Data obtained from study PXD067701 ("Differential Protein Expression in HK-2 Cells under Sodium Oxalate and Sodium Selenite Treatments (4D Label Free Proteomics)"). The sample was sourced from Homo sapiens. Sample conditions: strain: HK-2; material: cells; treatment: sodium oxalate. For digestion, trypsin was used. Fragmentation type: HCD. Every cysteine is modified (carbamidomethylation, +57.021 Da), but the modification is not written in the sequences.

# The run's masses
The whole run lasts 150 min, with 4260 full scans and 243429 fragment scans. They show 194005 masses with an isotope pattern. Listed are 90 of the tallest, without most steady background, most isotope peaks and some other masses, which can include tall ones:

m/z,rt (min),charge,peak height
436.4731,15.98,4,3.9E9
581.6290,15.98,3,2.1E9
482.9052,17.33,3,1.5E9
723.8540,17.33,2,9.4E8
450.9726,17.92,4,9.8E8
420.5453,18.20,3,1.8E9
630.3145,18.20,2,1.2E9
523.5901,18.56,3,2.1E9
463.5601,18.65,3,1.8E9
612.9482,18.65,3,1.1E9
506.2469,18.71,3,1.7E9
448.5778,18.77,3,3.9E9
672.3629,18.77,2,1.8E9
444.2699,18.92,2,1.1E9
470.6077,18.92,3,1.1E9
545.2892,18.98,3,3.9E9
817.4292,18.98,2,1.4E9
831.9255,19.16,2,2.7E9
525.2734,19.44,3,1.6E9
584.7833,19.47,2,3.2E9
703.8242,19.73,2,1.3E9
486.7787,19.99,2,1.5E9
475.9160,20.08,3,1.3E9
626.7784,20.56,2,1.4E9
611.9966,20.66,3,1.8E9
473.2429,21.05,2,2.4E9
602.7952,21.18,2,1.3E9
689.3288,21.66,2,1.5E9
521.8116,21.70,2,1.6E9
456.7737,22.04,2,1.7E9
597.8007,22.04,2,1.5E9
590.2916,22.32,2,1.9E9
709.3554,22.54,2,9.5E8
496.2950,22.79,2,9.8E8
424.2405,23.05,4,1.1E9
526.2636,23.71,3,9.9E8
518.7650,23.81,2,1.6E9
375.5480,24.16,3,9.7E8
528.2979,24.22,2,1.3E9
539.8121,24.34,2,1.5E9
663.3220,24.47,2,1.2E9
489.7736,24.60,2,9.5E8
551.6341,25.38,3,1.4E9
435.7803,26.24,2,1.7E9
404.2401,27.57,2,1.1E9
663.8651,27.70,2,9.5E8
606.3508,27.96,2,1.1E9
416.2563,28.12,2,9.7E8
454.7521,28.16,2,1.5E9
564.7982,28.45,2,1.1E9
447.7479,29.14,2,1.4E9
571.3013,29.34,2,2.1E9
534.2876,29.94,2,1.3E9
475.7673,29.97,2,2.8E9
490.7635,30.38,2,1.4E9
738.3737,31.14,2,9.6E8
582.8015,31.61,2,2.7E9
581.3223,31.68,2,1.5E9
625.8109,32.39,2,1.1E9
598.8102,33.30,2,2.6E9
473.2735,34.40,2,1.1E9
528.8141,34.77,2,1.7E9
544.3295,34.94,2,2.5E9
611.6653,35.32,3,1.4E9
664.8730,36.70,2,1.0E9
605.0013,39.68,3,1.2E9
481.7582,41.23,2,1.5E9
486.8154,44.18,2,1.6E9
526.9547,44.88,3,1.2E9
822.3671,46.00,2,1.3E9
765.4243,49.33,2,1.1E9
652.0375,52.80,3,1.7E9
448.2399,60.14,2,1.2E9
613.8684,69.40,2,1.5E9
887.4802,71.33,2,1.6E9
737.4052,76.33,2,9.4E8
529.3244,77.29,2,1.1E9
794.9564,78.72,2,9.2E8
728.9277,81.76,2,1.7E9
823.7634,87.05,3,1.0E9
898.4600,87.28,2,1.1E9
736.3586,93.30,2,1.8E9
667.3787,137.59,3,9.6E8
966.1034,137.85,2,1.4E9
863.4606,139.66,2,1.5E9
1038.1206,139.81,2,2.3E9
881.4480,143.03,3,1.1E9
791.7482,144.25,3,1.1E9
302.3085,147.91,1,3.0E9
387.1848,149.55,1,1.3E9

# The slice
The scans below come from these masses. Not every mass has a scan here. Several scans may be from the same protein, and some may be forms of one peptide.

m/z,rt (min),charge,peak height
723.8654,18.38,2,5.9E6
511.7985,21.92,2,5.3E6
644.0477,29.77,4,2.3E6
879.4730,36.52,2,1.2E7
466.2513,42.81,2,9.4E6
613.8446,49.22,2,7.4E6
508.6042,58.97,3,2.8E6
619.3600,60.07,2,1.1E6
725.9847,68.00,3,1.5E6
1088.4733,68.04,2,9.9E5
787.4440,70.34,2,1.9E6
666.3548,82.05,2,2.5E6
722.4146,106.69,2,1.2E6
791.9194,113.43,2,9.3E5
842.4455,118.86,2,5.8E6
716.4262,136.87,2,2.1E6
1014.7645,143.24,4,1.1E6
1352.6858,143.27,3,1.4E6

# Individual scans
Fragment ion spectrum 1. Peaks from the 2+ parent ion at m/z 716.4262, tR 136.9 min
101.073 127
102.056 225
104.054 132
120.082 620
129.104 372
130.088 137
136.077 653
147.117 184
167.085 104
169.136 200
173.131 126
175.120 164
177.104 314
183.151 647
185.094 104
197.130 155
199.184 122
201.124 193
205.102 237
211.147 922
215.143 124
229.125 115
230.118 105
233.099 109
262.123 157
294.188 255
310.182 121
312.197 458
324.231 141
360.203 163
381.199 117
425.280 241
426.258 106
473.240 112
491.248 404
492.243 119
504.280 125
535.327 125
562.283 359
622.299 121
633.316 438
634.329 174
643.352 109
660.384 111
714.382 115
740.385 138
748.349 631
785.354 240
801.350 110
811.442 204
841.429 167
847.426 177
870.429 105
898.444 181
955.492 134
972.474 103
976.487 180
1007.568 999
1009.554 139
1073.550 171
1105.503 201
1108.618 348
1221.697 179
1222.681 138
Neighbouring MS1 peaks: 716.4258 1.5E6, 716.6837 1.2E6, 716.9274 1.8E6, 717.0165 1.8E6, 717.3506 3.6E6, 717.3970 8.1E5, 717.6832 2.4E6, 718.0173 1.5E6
Ion assignments: 147.117 is y_1, 294.188 is y_2, 535.327 is y_5, 811.442 is y_7, 1007.568 is y_9, 504.280 is y_9++, 1108.618 is y_10, 1221.697 is y_11, 211.147 is b_2, 324.231 is b_3, 425.280 is b_4, 129.104 is y_1-H2O, 130.088 is y_1-NH3, 183.151 is a_2, 312.197 is int. PLT, 473.240 is int. PVFE, 643.352 is int. PVFEGL, 102.056 is imm. E, 120.082 is imm. F
Putative IDs:
- LPLTPVFEGLAFK 90%
From: Nuclear pore complex protein Nup160 (NUP160, Q12769)

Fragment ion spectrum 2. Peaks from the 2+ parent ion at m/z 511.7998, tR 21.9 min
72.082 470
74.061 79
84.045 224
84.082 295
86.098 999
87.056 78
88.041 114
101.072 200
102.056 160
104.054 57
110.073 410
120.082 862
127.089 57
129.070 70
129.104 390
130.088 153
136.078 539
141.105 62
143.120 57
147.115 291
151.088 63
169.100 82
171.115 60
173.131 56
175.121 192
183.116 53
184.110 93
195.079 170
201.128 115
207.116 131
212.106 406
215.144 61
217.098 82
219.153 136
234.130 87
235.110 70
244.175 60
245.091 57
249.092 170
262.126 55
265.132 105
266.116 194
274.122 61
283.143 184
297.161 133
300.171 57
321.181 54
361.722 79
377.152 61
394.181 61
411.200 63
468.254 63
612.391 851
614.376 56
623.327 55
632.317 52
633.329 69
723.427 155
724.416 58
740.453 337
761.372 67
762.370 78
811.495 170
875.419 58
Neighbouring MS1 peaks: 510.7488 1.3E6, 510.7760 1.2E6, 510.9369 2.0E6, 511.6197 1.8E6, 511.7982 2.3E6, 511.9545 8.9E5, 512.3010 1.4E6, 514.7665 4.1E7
Ion assignments: 175.121 is y_1, 612.391 is y_5, 740.453 is y_6, 811.495 is y_7, 212.106 is b_2, 283.143 is b_3, 411.200 is b_4, 723.427 is y_6-NH3, 195.079 is b_2-NH3, 265.132 is b_3-H2O, 266.116 is b_3-NH3, 394.181 is b_4-NH3, 87.056 is a_1, 184.110 is a_2, 297.161 is int. PAQ, 84.045 is imm. Q-NH3, 86.098 is imm. L/I, 101.072 is imm. Q
Putative IDs:
- NPAQPLNIR 98%
From: Nuclear pore complex protein Nup160 (NUP160, Q12769)

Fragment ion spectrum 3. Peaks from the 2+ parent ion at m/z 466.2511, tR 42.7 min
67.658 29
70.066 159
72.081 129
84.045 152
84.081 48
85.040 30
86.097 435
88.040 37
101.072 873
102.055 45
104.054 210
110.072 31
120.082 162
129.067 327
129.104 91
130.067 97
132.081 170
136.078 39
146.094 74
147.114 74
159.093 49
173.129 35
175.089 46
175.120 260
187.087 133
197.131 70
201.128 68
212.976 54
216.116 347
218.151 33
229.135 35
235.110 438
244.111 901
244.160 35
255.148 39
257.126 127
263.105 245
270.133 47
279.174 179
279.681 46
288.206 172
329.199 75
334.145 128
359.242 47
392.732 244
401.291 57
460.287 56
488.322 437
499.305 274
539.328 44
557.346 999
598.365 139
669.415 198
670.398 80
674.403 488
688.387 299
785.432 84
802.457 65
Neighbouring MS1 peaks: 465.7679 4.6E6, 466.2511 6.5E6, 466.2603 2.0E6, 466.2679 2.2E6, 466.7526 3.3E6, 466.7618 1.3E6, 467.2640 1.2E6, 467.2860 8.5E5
Ion assignments: 175.120 is y_1, 288.206 is y_2, 359.242 is y_3, 460.287 is y_4, 557.346 is y_5, 279.174 is y_5++, 688.387 is y_6, 244.111 is b_2, 539.328 is y_5-H2O, 216.116 is a_2, 70.066 is imm. P, 86.097 is imm. L/I, 104.054 is imm. M, 159.093 is imm. W
Putative IDs:
- GWMPTAIR 99%
From: Nuclear pore complex protein Nup160 (NUP160, Q12769)

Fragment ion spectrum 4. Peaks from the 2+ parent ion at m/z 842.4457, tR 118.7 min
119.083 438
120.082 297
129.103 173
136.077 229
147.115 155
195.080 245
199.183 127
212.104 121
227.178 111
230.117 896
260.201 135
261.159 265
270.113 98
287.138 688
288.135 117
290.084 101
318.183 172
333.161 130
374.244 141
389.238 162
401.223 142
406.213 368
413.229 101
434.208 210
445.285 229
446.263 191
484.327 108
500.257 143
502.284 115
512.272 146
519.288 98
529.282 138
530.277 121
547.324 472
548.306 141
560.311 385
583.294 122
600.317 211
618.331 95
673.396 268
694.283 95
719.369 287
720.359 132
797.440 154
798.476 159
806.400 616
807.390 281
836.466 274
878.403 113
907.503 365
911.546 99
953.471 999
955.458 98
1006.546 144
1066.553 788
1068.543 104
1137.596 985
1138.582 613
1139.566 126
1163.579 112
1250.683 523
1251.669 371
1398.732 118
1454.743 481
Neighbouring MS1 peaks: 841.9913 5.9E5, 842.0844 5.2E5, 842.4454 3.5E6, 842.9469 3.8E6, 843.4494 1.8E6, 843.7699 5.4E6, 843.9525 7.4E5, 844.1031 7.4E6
Ion assignments: 147.115 is y_1, 260.201 is y_2, 389.238 is y_3, 446.263 is y_4, 547.324 is y_5, 719.369 is y_7, 806.400 is y_8, 953.471 is y_9, 1066.553 is y_10, 1137.596 is y_11, 1250.683 is y_12, 230.117 is b_2, 287.138 is b_3, 434.208 is b_4, 618.331 is b_6, 129.103 is y_1-H2O, 212.104 is b_2-H2O, 270.113 is b_3-NH3, 529.282 is b_5-H2O, 530.277 is b_5-NH3, 600.317 is b_6-H2O, 406.213 is a_4, 318.183 is int. GFL, 333.161 is int. QGF, 445.285 is int. FLAL, 120.082 is imm. F
Putative IDs:
- TQGFLALFSGDTGEIK 99%
From: RuvB-like 2 (RUVBL2, Q9Y230)

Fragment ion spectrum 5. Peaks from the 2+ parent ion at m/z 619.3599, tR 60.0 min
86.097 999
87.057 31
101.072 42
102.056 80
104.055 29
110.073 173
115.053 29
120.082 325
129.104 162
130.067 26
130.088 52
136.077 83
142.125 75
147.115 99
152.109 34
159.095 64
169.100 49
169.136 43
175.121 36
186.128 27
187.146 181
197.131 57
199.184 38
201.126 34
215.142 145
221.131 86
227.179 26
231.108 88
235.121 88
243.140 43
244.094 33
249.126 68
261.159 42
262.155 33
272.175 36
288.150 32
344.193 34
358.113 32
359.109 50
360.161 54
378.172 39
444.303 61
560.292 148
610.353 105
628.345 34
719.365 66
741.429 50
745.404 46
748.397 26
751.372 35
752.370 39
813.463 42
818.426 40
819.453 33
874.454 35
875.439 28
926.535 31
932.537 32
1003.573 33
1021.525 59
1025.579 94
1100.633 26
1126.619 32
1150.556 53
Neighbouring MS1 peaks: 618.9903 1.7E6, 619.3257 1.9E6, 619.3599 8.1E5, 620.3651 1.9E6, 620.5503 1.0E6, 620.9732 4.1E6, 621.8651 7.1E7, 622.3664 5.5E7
Ion assignments: 147.115 is y_1, 272.175 is y_5++, 819.453 is y_7, 932.537 is y_8, 1003.573 is y_9, 1100.633 is y_10, 235.121 is b_2, 130.088 is y_1-NH3, 288.150 is b_3-H2O, 610.353 is p-H2O++, 261.159 is int. LF, 86.097 is imm. L/I, 110.073 is imm. H, 120.082 is imm. F
Putative IDs:
- HPALFEVPSLK 55%
From: Nuclear receptor-binding protein (NRBP1, Q9UHY1), if the peptide is right

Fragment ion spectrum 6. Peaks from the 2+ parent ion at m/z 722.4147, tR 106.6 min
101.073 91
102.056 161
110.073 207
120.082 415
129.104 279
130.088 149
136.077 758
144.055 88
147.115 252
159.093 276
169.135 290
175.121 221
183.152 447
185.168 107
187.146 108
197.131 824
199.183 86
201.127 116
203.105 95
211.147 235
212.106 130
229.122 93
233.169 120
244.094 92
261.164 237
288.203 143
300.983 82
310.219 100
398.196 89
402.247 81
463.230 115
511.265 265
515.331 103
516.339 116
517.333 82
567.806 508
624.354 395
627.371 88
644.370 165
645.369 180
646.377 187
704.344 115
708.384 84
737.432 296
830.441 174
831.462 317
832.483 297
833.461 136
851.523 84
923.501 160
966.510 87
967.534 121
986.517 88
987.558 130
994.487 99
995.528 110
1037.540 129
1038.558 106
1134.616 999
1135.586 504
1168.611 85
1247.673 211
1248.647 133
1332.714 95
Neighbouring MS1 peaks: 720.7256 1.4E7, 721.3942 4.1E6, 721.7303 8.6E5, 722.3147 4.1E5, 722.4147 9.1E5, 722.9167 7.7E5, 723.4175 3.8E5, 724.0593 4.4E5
Ion assignments: 147.115 is y_1, 511.265 is y_4, 737.432 is y_6, 923.501 is y_7, 1037.540 is y_8, 567.806 is y_9++, 1247.673 is y_10, 624.354 is y_10++, 197.131 is b_2, 310.219 is b_3, 1134.616 is b_10, 129.104 is y_1-H2O, 130.088 is y_1-NH3, 169.135 is a_2, 136.077 is imm. Y, 159.093 is imm. W
Putative IDs:
- VPLPNWLINSYK 99%
From: Nuclear pore complex protein Nup160 (NUP160, Q12769)

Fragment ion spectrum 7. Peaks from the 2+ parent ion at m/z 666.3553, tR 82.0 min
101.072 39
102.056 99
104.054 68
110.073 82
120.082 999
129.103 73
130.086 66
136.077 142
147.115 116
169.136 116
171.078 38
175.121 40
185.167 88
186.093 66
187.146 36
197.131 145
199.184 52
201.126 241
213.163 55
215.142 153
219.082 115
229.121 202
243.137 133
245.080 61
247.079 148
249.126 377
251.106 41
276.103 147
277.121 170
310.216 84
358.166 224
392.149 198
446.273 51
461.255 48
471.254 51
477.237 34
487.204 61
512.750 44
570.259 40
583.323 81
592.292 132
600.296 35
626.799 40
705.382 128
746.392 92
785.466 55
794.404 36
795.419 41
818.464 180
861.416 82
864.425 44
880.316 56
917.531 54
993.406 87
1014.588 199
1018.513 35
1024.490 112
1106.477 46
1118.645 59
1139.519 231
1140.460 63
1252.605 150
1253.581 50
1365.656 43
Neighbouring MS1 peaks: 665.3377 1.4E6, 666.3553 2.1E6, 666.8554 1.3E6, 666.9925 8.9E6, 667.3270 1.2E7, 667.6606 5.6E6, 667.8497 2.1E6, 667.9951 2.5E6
Ion assignments: 175.121 is y_1, 461.255 is y_4, 592.292 is y_5, 705.382 is y_6, 818.464 is y_7, 917.531 is y_8, 1014.588 is y_9, 247.079 is b_2, 219.082 is a_2, 104.054 is imm. M
Putative IDs:
- DMAPVLIMATNR 99%
From: RuvB-like 2 (RUVBL2, Q9Y230)

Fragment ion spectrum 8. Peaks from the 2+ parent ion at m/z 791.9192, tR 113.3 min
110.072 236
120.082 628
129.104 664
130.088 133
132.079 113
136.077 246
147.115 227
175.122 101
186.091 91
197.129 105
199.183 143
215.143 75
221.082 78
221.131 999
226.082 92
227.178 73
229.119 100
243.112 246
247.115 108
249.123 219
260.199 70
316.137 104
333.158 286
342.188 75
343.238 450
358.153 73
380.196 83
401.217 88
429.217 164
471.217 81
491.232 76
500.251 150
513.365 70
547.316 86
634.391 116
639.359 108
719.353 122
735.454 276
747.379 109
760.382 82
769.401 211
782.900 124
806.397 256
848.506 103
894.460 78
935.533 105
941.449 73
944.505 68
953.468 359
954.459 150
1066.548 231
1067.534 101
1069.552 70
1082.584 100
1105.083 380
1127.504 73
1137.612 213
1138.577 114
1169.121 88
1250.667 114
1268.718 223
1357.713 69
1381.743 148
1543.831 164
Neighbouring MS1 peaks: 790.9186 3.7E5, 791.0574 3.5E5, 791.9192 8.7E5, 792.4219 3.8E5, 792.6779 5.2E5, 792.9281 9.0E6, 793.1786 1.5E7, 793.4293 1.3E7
Against scan 4, the neutral mass is about 101.05 Da lighter. Shared peaks include scan 4's y_1, y_2, y_5, y_7, y_8, y_9, y_10 and y_12. Moved by the same mass: scan 4's b_3 to 186.091 (b_2 here), b_4 to 333.158 (b_3 here).
Ion assignments: 147.115 is y_1, 260.199 is y_2, 547.316 is y_5, 719.353 is y_7, 806.397 is y_8, 953.468 is y_9, 1066.548 is y_10, 1250.667 is y_12, 186.091 is b_2, 333.158 is b_3, 129.104 is y_1-H2O, 130.088 is y_1-NH3, 316.137 is b_3-NH3, 429.217 is b_4-NH3, 500.251 is b_5-NH3, 782.900 is p-H2O++, 120.082 is imm. F
Putative IDs:
- QGFLALFSGDTGEIK 99%
From: RuvB-like 2 (RUVBL2, Q9Y230)

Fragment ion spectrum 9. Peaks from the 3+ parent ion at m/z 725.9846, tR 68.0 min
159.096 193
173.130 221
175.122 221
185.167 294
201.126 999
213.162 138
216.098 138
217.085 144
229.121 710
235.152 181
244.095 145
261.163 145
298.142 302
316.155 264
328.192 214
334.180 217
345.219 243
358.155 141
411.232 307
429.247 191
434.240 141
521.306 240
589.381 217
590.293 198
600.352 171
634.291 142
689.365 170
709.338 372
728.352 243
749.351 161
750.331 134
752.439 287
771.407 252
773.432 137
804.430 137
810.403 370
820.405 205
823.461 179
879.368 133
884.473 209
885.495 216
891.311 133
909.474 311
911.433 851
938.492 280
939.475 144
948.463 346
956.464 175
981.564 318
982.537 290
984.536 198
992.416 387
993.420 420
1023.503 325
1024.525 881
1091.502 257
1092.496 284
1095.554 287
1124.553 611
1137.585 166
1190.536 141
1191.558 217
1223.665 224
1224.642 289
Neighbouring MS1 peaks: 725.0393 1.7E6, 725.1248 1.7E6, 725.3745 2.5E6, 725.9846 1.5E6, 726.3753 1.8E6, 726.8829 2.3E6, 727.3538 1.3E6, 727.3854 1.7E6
Ion assignments: 175.122 is y_1, 589.381 is y_5, 752.439 is y_6, 823.461 is y_7, 938.492 is y_8, 891.311 is b_7, 634.291 is y_11-H2O++
Putative IDs:
- CEEEDVEMSEDAYTVLTR 90%
From: RuvB-like 2 (RUVBL2, Q9Y230)

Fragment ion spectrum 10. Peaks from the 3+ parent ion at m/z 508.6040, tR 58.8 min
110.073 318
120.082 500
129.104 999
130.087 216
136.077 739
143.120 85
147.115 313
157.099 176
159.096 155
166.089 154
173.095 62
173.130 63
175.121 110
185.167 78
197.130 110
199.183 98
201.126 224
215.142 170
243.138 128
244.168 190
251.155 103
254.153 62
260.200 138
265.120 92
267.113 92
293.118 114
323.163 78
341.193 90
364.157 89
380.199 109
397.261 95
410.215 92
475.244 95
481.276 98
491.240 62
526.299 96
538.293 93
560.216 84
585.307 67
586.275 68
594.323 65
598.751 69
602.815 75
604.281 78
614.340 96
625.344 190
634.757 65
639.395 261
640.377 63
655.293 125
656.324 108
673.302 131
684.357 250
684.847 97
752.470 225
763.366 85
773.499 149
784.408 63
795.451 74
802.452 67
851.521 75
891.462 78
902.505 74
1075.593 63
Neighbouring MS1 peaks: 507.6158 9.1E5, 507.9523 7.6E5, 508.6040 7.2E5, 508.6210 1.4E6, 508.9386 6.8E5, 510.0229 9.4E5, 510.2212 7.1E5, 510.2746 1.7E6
Ion assignments: 147.115 is y_1, 260.200 is y_2, 763.366 is y_6, 891.462 is y_7, 1075.593 is y_9, 538.293 is y_9++, 602.815 is y_10++, 684.357 is y_11++, 157.099 is b_2, 130.087 is y_1-NH3, 129.104 is a_2, 364.157 is int. YEA, 136.077 is imm. Y, 159.096 is imm. W
Putative IDs:
- GVYEALKDDSWLK 99%
From: Malate dehydrogenase, cytoplasmic (MDH1, P40925)

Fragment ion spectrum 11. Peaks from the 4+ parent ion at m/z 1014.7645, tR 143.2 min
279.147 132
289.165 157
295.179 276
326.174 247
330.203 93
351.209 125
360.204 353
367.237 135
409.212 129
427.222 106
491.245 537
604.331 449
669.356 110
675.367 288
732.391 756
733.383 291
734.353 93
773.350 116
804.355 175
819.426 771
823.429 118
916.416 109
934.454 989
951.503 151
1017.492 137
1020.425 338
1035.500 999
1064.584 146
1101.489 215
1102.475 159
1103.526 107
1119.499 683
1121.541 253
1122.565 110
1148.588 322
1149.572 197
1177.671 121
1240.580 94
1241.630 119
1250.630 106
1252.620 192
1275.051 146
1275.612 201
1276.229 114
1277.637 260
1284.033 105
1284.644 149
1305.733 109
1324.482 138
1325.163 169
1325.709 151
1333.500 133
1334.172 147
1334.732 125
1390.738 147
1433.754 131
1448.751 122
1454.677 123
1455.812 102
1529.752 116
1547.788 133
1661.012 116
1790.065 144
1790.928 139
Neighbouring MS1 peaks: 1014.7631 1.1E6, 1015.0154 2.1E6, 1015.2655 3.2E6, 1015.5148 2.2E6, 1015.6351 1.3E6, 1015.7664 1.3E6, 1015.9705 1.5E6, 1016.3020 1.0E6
Ion assignments: 289.165 is y_2, 360.204 is y_3, 491.245 is y_4, 604.331 is y_5, 675.367 is y_6, 732.391 is y_7, 819.426 is y_8, 934.454 is y_9, 1035.500 is y_10, 1148.588 is y_11, 1277.637 is y_12, 1020.425 is b_9, 1119.499 is b_10, 1017.492 is y_10-H2O, 1101.489 is b_10-H2O, 1275.612 is b_23-NH3++, 326.174 is int. PLD, 427.222 is int. PLDT, 669.356 is int. PLDTLE
Putative IDs:
- WGSECLATDVPLDTLESNLQHLSVLELTDSGALMANR 90%
From: Nuclear pore complex protein Nup160 (NUP160, Q12769)
Probable second peptide in the scan: TFSLFQQLIQSSFVVER, 2+, precursor 1015.06. Ions: 951.503 is y_8, 1064.584 is y_9, 1177.671 is y_10, 1305.733 is y_11

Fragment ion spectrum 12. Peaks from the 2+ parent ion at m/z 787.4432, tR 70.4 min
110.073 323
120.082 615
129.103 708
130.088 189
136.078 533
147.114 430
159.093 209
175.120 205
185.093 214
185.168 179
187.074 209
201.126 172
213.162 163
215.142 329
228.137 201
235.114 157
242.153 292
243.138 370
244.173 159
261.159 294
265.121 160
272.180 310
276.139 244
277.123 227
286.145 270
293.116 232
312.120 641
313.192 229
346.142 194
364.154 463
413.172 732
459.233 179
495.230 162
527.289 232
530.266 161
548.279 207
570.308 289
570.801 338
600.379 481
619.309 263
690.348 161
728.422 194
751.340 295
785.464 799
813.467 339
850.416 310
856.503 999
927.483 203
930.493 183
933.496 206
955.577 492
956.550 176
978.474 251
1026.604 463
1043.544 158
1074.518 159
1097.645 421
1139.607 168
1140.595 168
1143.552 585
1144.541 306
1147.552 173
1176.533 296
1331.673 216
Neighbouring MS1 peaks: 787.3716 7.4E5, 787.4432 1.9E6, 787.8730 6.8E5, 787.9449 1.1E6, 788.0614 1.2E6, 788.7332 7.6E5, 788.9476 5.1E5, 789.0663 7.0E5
Ion assignments: 147.114 is y_1, 600.379 is y_6, 785.464 is y_9, 856.503 is y_10, 955.577 is y_11, 1026.604 is y_12, 1097.645 is y_13, 293.116 is b_2, 364.154 is b_3, 548.279 is b_5, 619.309 is b_6, 129.103 is y_1-H2O, 130.088 is y_1-NH3, 346.142 is b_3-H2O, 459.233 is b_4-H2O, 530.266 is b_5-H2O, 1140.595 is b_13-H2O, 265.121 is a_2, 228.137 is int. VAG, 242.153 is int. AAV, 313.192 is int. AAVA, 136.078 is imm. Y
Putative IDs:
- EYALAAVAGGAPSVGIK 99%
From: Proteasome subunit alpha type-2 (PSMA2, P25787)

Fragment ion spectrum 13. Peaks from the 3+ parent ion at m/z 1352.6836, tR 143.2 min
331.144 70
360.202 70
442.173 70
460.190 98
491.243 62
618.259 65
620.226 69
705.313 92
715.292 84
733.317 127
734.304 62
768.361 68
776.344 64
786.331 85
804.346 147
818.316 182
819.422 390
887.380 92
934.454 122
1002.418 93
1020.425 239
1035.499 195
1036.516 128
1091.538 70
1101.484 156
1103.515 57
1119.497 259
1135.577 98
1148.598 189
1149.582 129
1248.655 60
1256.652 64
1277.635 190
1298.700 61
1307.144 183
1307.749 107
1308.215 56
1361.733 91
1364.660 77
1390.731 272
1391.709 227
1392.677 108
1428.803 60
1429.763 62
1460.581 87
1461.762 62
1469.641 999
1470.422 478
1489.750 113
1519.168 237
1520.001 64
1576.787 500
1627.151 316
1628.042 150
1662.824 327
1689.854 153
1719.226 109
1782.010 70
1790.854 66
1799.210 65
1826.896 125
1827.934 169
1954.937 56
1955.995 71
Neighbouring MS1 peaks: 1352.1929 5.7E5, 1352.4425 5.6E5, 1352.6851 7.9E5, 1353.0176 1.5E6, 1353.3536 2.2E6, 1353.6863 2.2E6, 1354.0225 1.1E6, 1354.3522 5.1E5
The same neutral mass as scan 11, in a different charge state and at about the same time. Recurring here: scan 11's b_10, y_3, y_4, y_8, y_9, y_10, y_11 and y_12.
Ion assignments: 360.202 is y_3, 491.243 is y_4, 819.422 is y_8, 934.454 is y_9, 1035.499 is y_10, 1148.598 is y_11, 1277.635 is y_12, 1390.731 is y_13, 1489.750 is y_14, 1576.787 is y_15, 331.144 is b_3, 460.190 is b_4, 620.226 is b_5, 733.317 is b_6, 804.346 is b_7, 1020.425 is b_9, 1119.497 is b_10, 1662.824 is b_30++, 442.173 is b_4-H2O, 715.292 is b_6-H2O, 786.331 is b_7-H2O, 887.380 is b_8-H2O, 1002.418 is b_9-H2O, 1101.484 is b_10-H2O, 705.313 is a_6, 776.344 is a_7
Putative IDs:
- WGSECLATDVPLDTLESNLQHLSVLELTDSGALMANR 90%
From: Nuclear pore complex protein Nup160 (NUP160, Q12769)

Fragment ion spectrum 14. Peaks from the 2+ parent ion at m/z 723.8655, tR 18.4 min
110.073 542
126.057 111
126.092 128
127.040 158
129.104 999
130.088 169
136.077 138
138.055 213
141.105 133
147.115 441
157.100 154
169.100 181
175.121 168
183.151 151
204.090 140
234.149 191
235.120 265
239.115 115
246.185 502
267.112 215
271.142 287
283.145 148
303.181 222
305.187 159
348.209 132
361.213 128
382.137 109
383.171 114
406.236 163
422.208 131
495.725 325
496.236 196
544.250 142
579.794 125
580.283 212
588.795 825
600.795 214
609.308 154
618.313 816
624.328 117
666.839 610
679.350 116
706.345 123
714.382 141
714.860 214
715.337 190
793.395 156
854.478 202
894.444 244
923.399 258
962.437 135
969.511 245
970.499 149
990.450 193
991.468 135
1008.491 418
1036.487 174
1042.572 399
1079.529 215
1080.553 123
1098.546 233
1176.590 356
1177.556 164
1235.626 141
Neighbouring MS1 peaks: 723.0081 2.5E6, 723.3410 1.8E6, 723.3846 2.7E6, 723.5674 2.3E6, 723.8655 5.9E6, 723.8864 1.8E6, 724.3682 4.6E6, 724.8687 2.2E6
Ion assignments: 147.115 is y_1, 234.149 is y_2, 305.187 is y_3, 406.236 is y_4, 679.350 is y_6, 793.395 is y_7, 894.444 is y_8, 1008.491 is y_9, 1079.529 is y_10, 1176.590 is y_11, 588.795 is y_11++, 157.100 is b_2, 271.142 is b_3, 130.088 is y_1-NH3, 991.468 is y_9-NH3, 496.236 is y_9-NH3++, 579.794 is y_11-H2O++, 580.283 is y_11-NH3++, 422.208 is b_5-NH3, 129.104 is a_2, 714.860 is p-H2O++, 715.337 is p-NH3++, 283.145 is int. NPA
Putative IDs:
- VGNPANTNCLTASK 99%
From: Malate dehydrogenase, cytoplasmic (MDH1, P40925)

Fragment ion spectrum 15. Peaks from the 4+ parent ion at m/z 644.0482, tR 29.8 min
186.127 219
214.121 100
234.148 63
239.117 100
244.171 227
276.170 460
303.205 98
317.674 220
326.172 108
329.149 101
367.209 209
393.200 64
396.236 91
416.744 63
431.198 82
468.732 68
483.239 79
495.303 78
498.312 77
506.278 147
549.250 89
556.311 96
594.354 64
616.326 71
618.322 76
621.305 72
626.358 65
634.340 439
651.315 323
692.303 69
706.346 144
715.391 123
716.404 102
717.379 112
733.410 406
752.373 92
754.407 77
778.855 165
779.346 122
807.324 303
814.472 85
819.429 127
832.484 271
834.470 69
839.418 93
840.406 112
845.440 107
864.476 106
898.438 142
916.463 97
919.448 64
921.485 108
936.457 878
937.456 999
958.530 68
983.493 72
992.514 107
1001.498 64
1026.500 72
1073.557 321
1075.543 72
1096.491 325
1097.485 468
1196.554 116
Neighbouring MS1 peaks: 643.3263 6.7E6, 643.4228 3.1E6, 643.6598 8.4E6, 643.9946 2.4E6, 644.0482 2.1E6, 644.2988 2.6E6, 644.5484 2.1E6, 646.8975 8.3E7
Ion assignments: 556.311 is y_4, 898.438 is y_9, 1026.500 is y_10, 621.305 is y_12++, 778.855 is y_15++, 692.303 is b_6, 807.324 is b_7
Putative IDs:
- KFDDGEDPLDAESQQGGGGNPFHR 60%
From: DnaJ homolog subfamily C member 3 (DNAJC3, Q13217), if the peptide is right

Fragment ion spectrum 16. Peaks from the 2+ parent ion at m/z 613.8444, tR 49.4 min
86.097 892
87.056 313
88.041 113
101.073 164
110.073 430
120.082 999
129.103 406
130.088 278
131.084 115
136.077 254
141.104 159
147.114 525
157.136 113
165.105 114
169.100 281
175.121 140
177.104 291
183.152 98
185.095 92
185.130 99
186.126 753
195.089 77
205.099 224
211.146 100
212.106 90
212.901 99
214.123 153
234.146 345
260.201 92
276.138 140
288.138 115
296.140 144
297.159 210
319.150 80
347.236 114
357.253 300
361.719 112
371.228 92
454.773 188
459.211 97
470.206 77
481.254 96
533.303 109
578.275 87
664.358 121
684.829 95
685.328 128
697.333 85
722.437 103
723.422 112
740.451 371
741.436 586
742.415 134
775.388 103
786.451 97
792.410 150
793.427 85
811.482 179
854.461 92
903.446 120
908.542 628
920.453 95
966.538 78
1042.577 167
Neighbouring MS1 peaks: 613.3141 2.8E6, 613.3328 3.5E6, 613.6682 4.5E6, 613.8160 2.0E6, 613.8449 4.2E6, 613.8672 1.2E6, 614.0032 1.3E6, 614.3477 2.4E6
Relative to scan 2, the neutral mass is about 204.09 Da heavier. The peaks in common include scan 2's y_1, y_6 and y_7.
Ion assignments: 175.121 is y_1, 740.451 is y_6, 811.482 is y_7, 908.542 is y_8, 454.773 is y_8++, 205.099 is b_2, 723.422 is y_6-NH3, 470.206 is b_5-NH3, 177.104 is a_2, 297.159 is int. PAQ, 86.097 is imm. L/I, 87.056 is imm. N, 101.073 is imm. Q, 120.082 is imm. F
Putative IDs:
- GFNPAQPLNIR 99%
From: Nuclear pore complex protein Nup160 (NUP160, Q12769)

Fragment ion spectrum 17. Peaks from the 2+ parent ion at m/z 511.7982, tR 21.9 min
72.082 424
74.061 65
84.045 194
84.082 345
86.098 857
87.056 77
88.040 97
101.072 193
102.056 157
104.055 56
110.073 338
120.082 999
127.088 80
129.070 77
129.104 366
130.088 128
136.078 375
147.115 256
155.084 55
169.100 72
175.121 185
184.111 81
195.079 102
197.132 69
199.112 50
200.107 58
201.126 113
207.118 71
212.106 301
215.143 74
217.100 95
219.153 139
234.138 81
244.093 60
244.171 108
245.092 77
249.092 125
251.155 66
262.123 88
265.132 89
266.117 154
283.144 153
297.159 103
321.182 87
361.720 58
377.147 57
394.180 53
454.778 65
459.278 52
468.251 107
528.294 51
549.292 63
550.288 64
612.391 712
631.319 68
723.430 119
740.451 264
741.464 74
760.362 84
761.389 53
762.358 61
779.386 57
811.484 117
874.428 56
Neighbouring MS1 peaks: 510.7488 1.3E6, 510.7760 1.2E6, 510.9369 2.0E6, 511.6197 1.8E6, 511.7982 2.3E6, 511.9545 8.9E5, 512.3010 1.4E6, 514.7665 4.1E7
Same precursor as scan 2 and at about the same time. Recurring here: scan 2's b_2, b_3, y_1, y_5, y_6 and y_7.
Ion assignments: 175.121 is y_1, 612.391 is y_5, 740.451 is y_6, 811.484 is y_7, 454.778 is y_8++, 212.106 is b_2, 283.144 is b_3, 723.430 is y_6-NH3, 195.079 is b_2-NH3, 265.132 is b_3-H2O, 266.117 is b_3-NH3, 394.180 is b_4-NH3, 87.056 is a_1, 184.111 is a_2, 297.159 is int. PAQ, 84.045 is imm. Q-NH3, 86.098 is imm. L/I, 101.072 is imm. Q
Putative IDs:
- NPAQPLNIR 99%
From: Nuclear pore complex protein Nup160 (NUP160, Q12769)

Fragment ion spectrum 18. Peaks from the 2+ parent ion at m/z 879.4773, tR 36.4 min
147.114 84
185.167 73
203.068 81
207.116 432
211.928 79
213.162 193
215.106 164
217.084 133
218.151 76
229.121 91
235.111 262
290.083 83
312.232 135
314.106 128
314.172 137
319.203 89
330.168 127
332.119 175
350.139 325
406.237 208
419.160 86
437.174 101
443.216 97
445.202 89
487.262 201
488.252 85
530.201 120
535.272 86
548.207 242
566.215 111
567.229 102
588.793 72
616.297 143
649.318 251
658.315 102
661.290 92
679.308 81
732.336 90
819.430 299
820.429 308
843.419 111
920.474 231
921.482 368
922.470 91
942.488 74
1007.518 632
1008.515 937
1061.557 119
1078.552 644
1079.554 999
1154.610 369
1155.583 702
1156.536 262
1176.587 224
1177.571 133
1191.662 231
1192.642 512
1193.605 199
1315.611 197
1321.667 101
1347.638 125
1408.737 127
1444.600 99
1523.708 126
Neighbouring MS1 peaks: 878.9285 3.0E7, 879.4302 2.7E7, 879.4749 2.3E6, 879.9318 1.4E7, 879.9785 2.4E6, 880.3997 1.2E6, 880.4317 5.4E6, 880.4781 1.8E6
Compared with scan 14, the neutral mass is about 311.22 Da heavier. Shared peaks include that scan's y_1, y_4, y_11 and y_11++.
Ion assignments: 147.114 is y_1, 406.237 is y_4, 1176.587 is y_11, 588.793 is y_11++, 1347.638 is y_13, 213.162 is b_2, 312.232 is b_3, 185.167 is a_2
Putative IDs:
- VIVVGNPANTNCLTASK 90%
From: Malate dehydrogenase, cytoplasmic (MDH1, P40925)

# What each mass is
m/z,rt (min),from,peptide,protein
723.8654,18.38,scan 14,VGNPANTNCLTASK,MDH1
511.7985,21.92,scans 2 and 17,NPAQPLNIR,NUP160
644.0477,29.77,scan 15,KFDDGEDPLDAESQQGGGGNPFHR (uncertain),"DNAJC3, if the peptide is right"
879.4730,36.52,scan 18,VIVVGNPANTNCLTASK,MDH1
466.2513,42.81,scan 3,GWMPTAIR,NUP160
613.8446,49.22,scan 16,GFNPAQPLNIR,NUP160
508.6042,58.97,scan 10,GVYEALKDDSWLK,MDH1
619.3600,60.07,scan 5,HPALFEVPSLK (uncertain),"NRBP1, if the peptide is right"
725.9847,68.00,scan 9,CEEEDVEMSEDAYTVLTR,RUVBL2
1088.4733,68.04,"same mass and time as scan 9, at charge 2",CEEEDVEMSEDAYTVLTR,RUVBL2
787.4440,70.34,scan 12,EYALAAVAGGAPSVGIK,PSMA2
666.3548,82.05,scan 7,DMAPVLIMATNR,RUVBL2
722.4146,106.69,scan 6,VPLPNWLINSYK,NUP160
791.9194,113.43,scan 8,QGFLALFSGDTGEIK,RUVBL2
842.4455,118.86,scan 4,TQGFLALFSGDTGEIK,RUVBL2
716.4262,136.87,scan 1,LPLTPVFEGLAFK,NUP160
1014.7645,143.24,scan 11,WGSECLATDVPLDTLESNLQHLSVLELTDSGALMANR,NUP160
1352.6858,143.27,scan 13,WGSECLATDVPLDTLESNLQHLSVLELTDSGALMANR,NUP160

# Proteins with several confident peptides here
- Scans 1, 2, 3, 6, 11, 13, 16 and 17: 6 peptides of Nuclear pore complex protein Nup160 (NUP160, Q12769). These scans cover residues 269-276, 690-700, 778-814, 1237-1249 and 1319-1330 of its 1436 residues.
- Scans 4, 7, 8 and 9: 4 peptides of RuvB-like 2 (RUVBL2, Q9Y230). These scans cover residues 254-269, 319-330 and 375-392 of its 463 residues.
- Scans 10, 14 and 18: 3 peptides of Malate dehydrogenase, cytoplasmic (MDH1, P40925). These scans cover residues 126-142 and 208-220 of its 334 residues.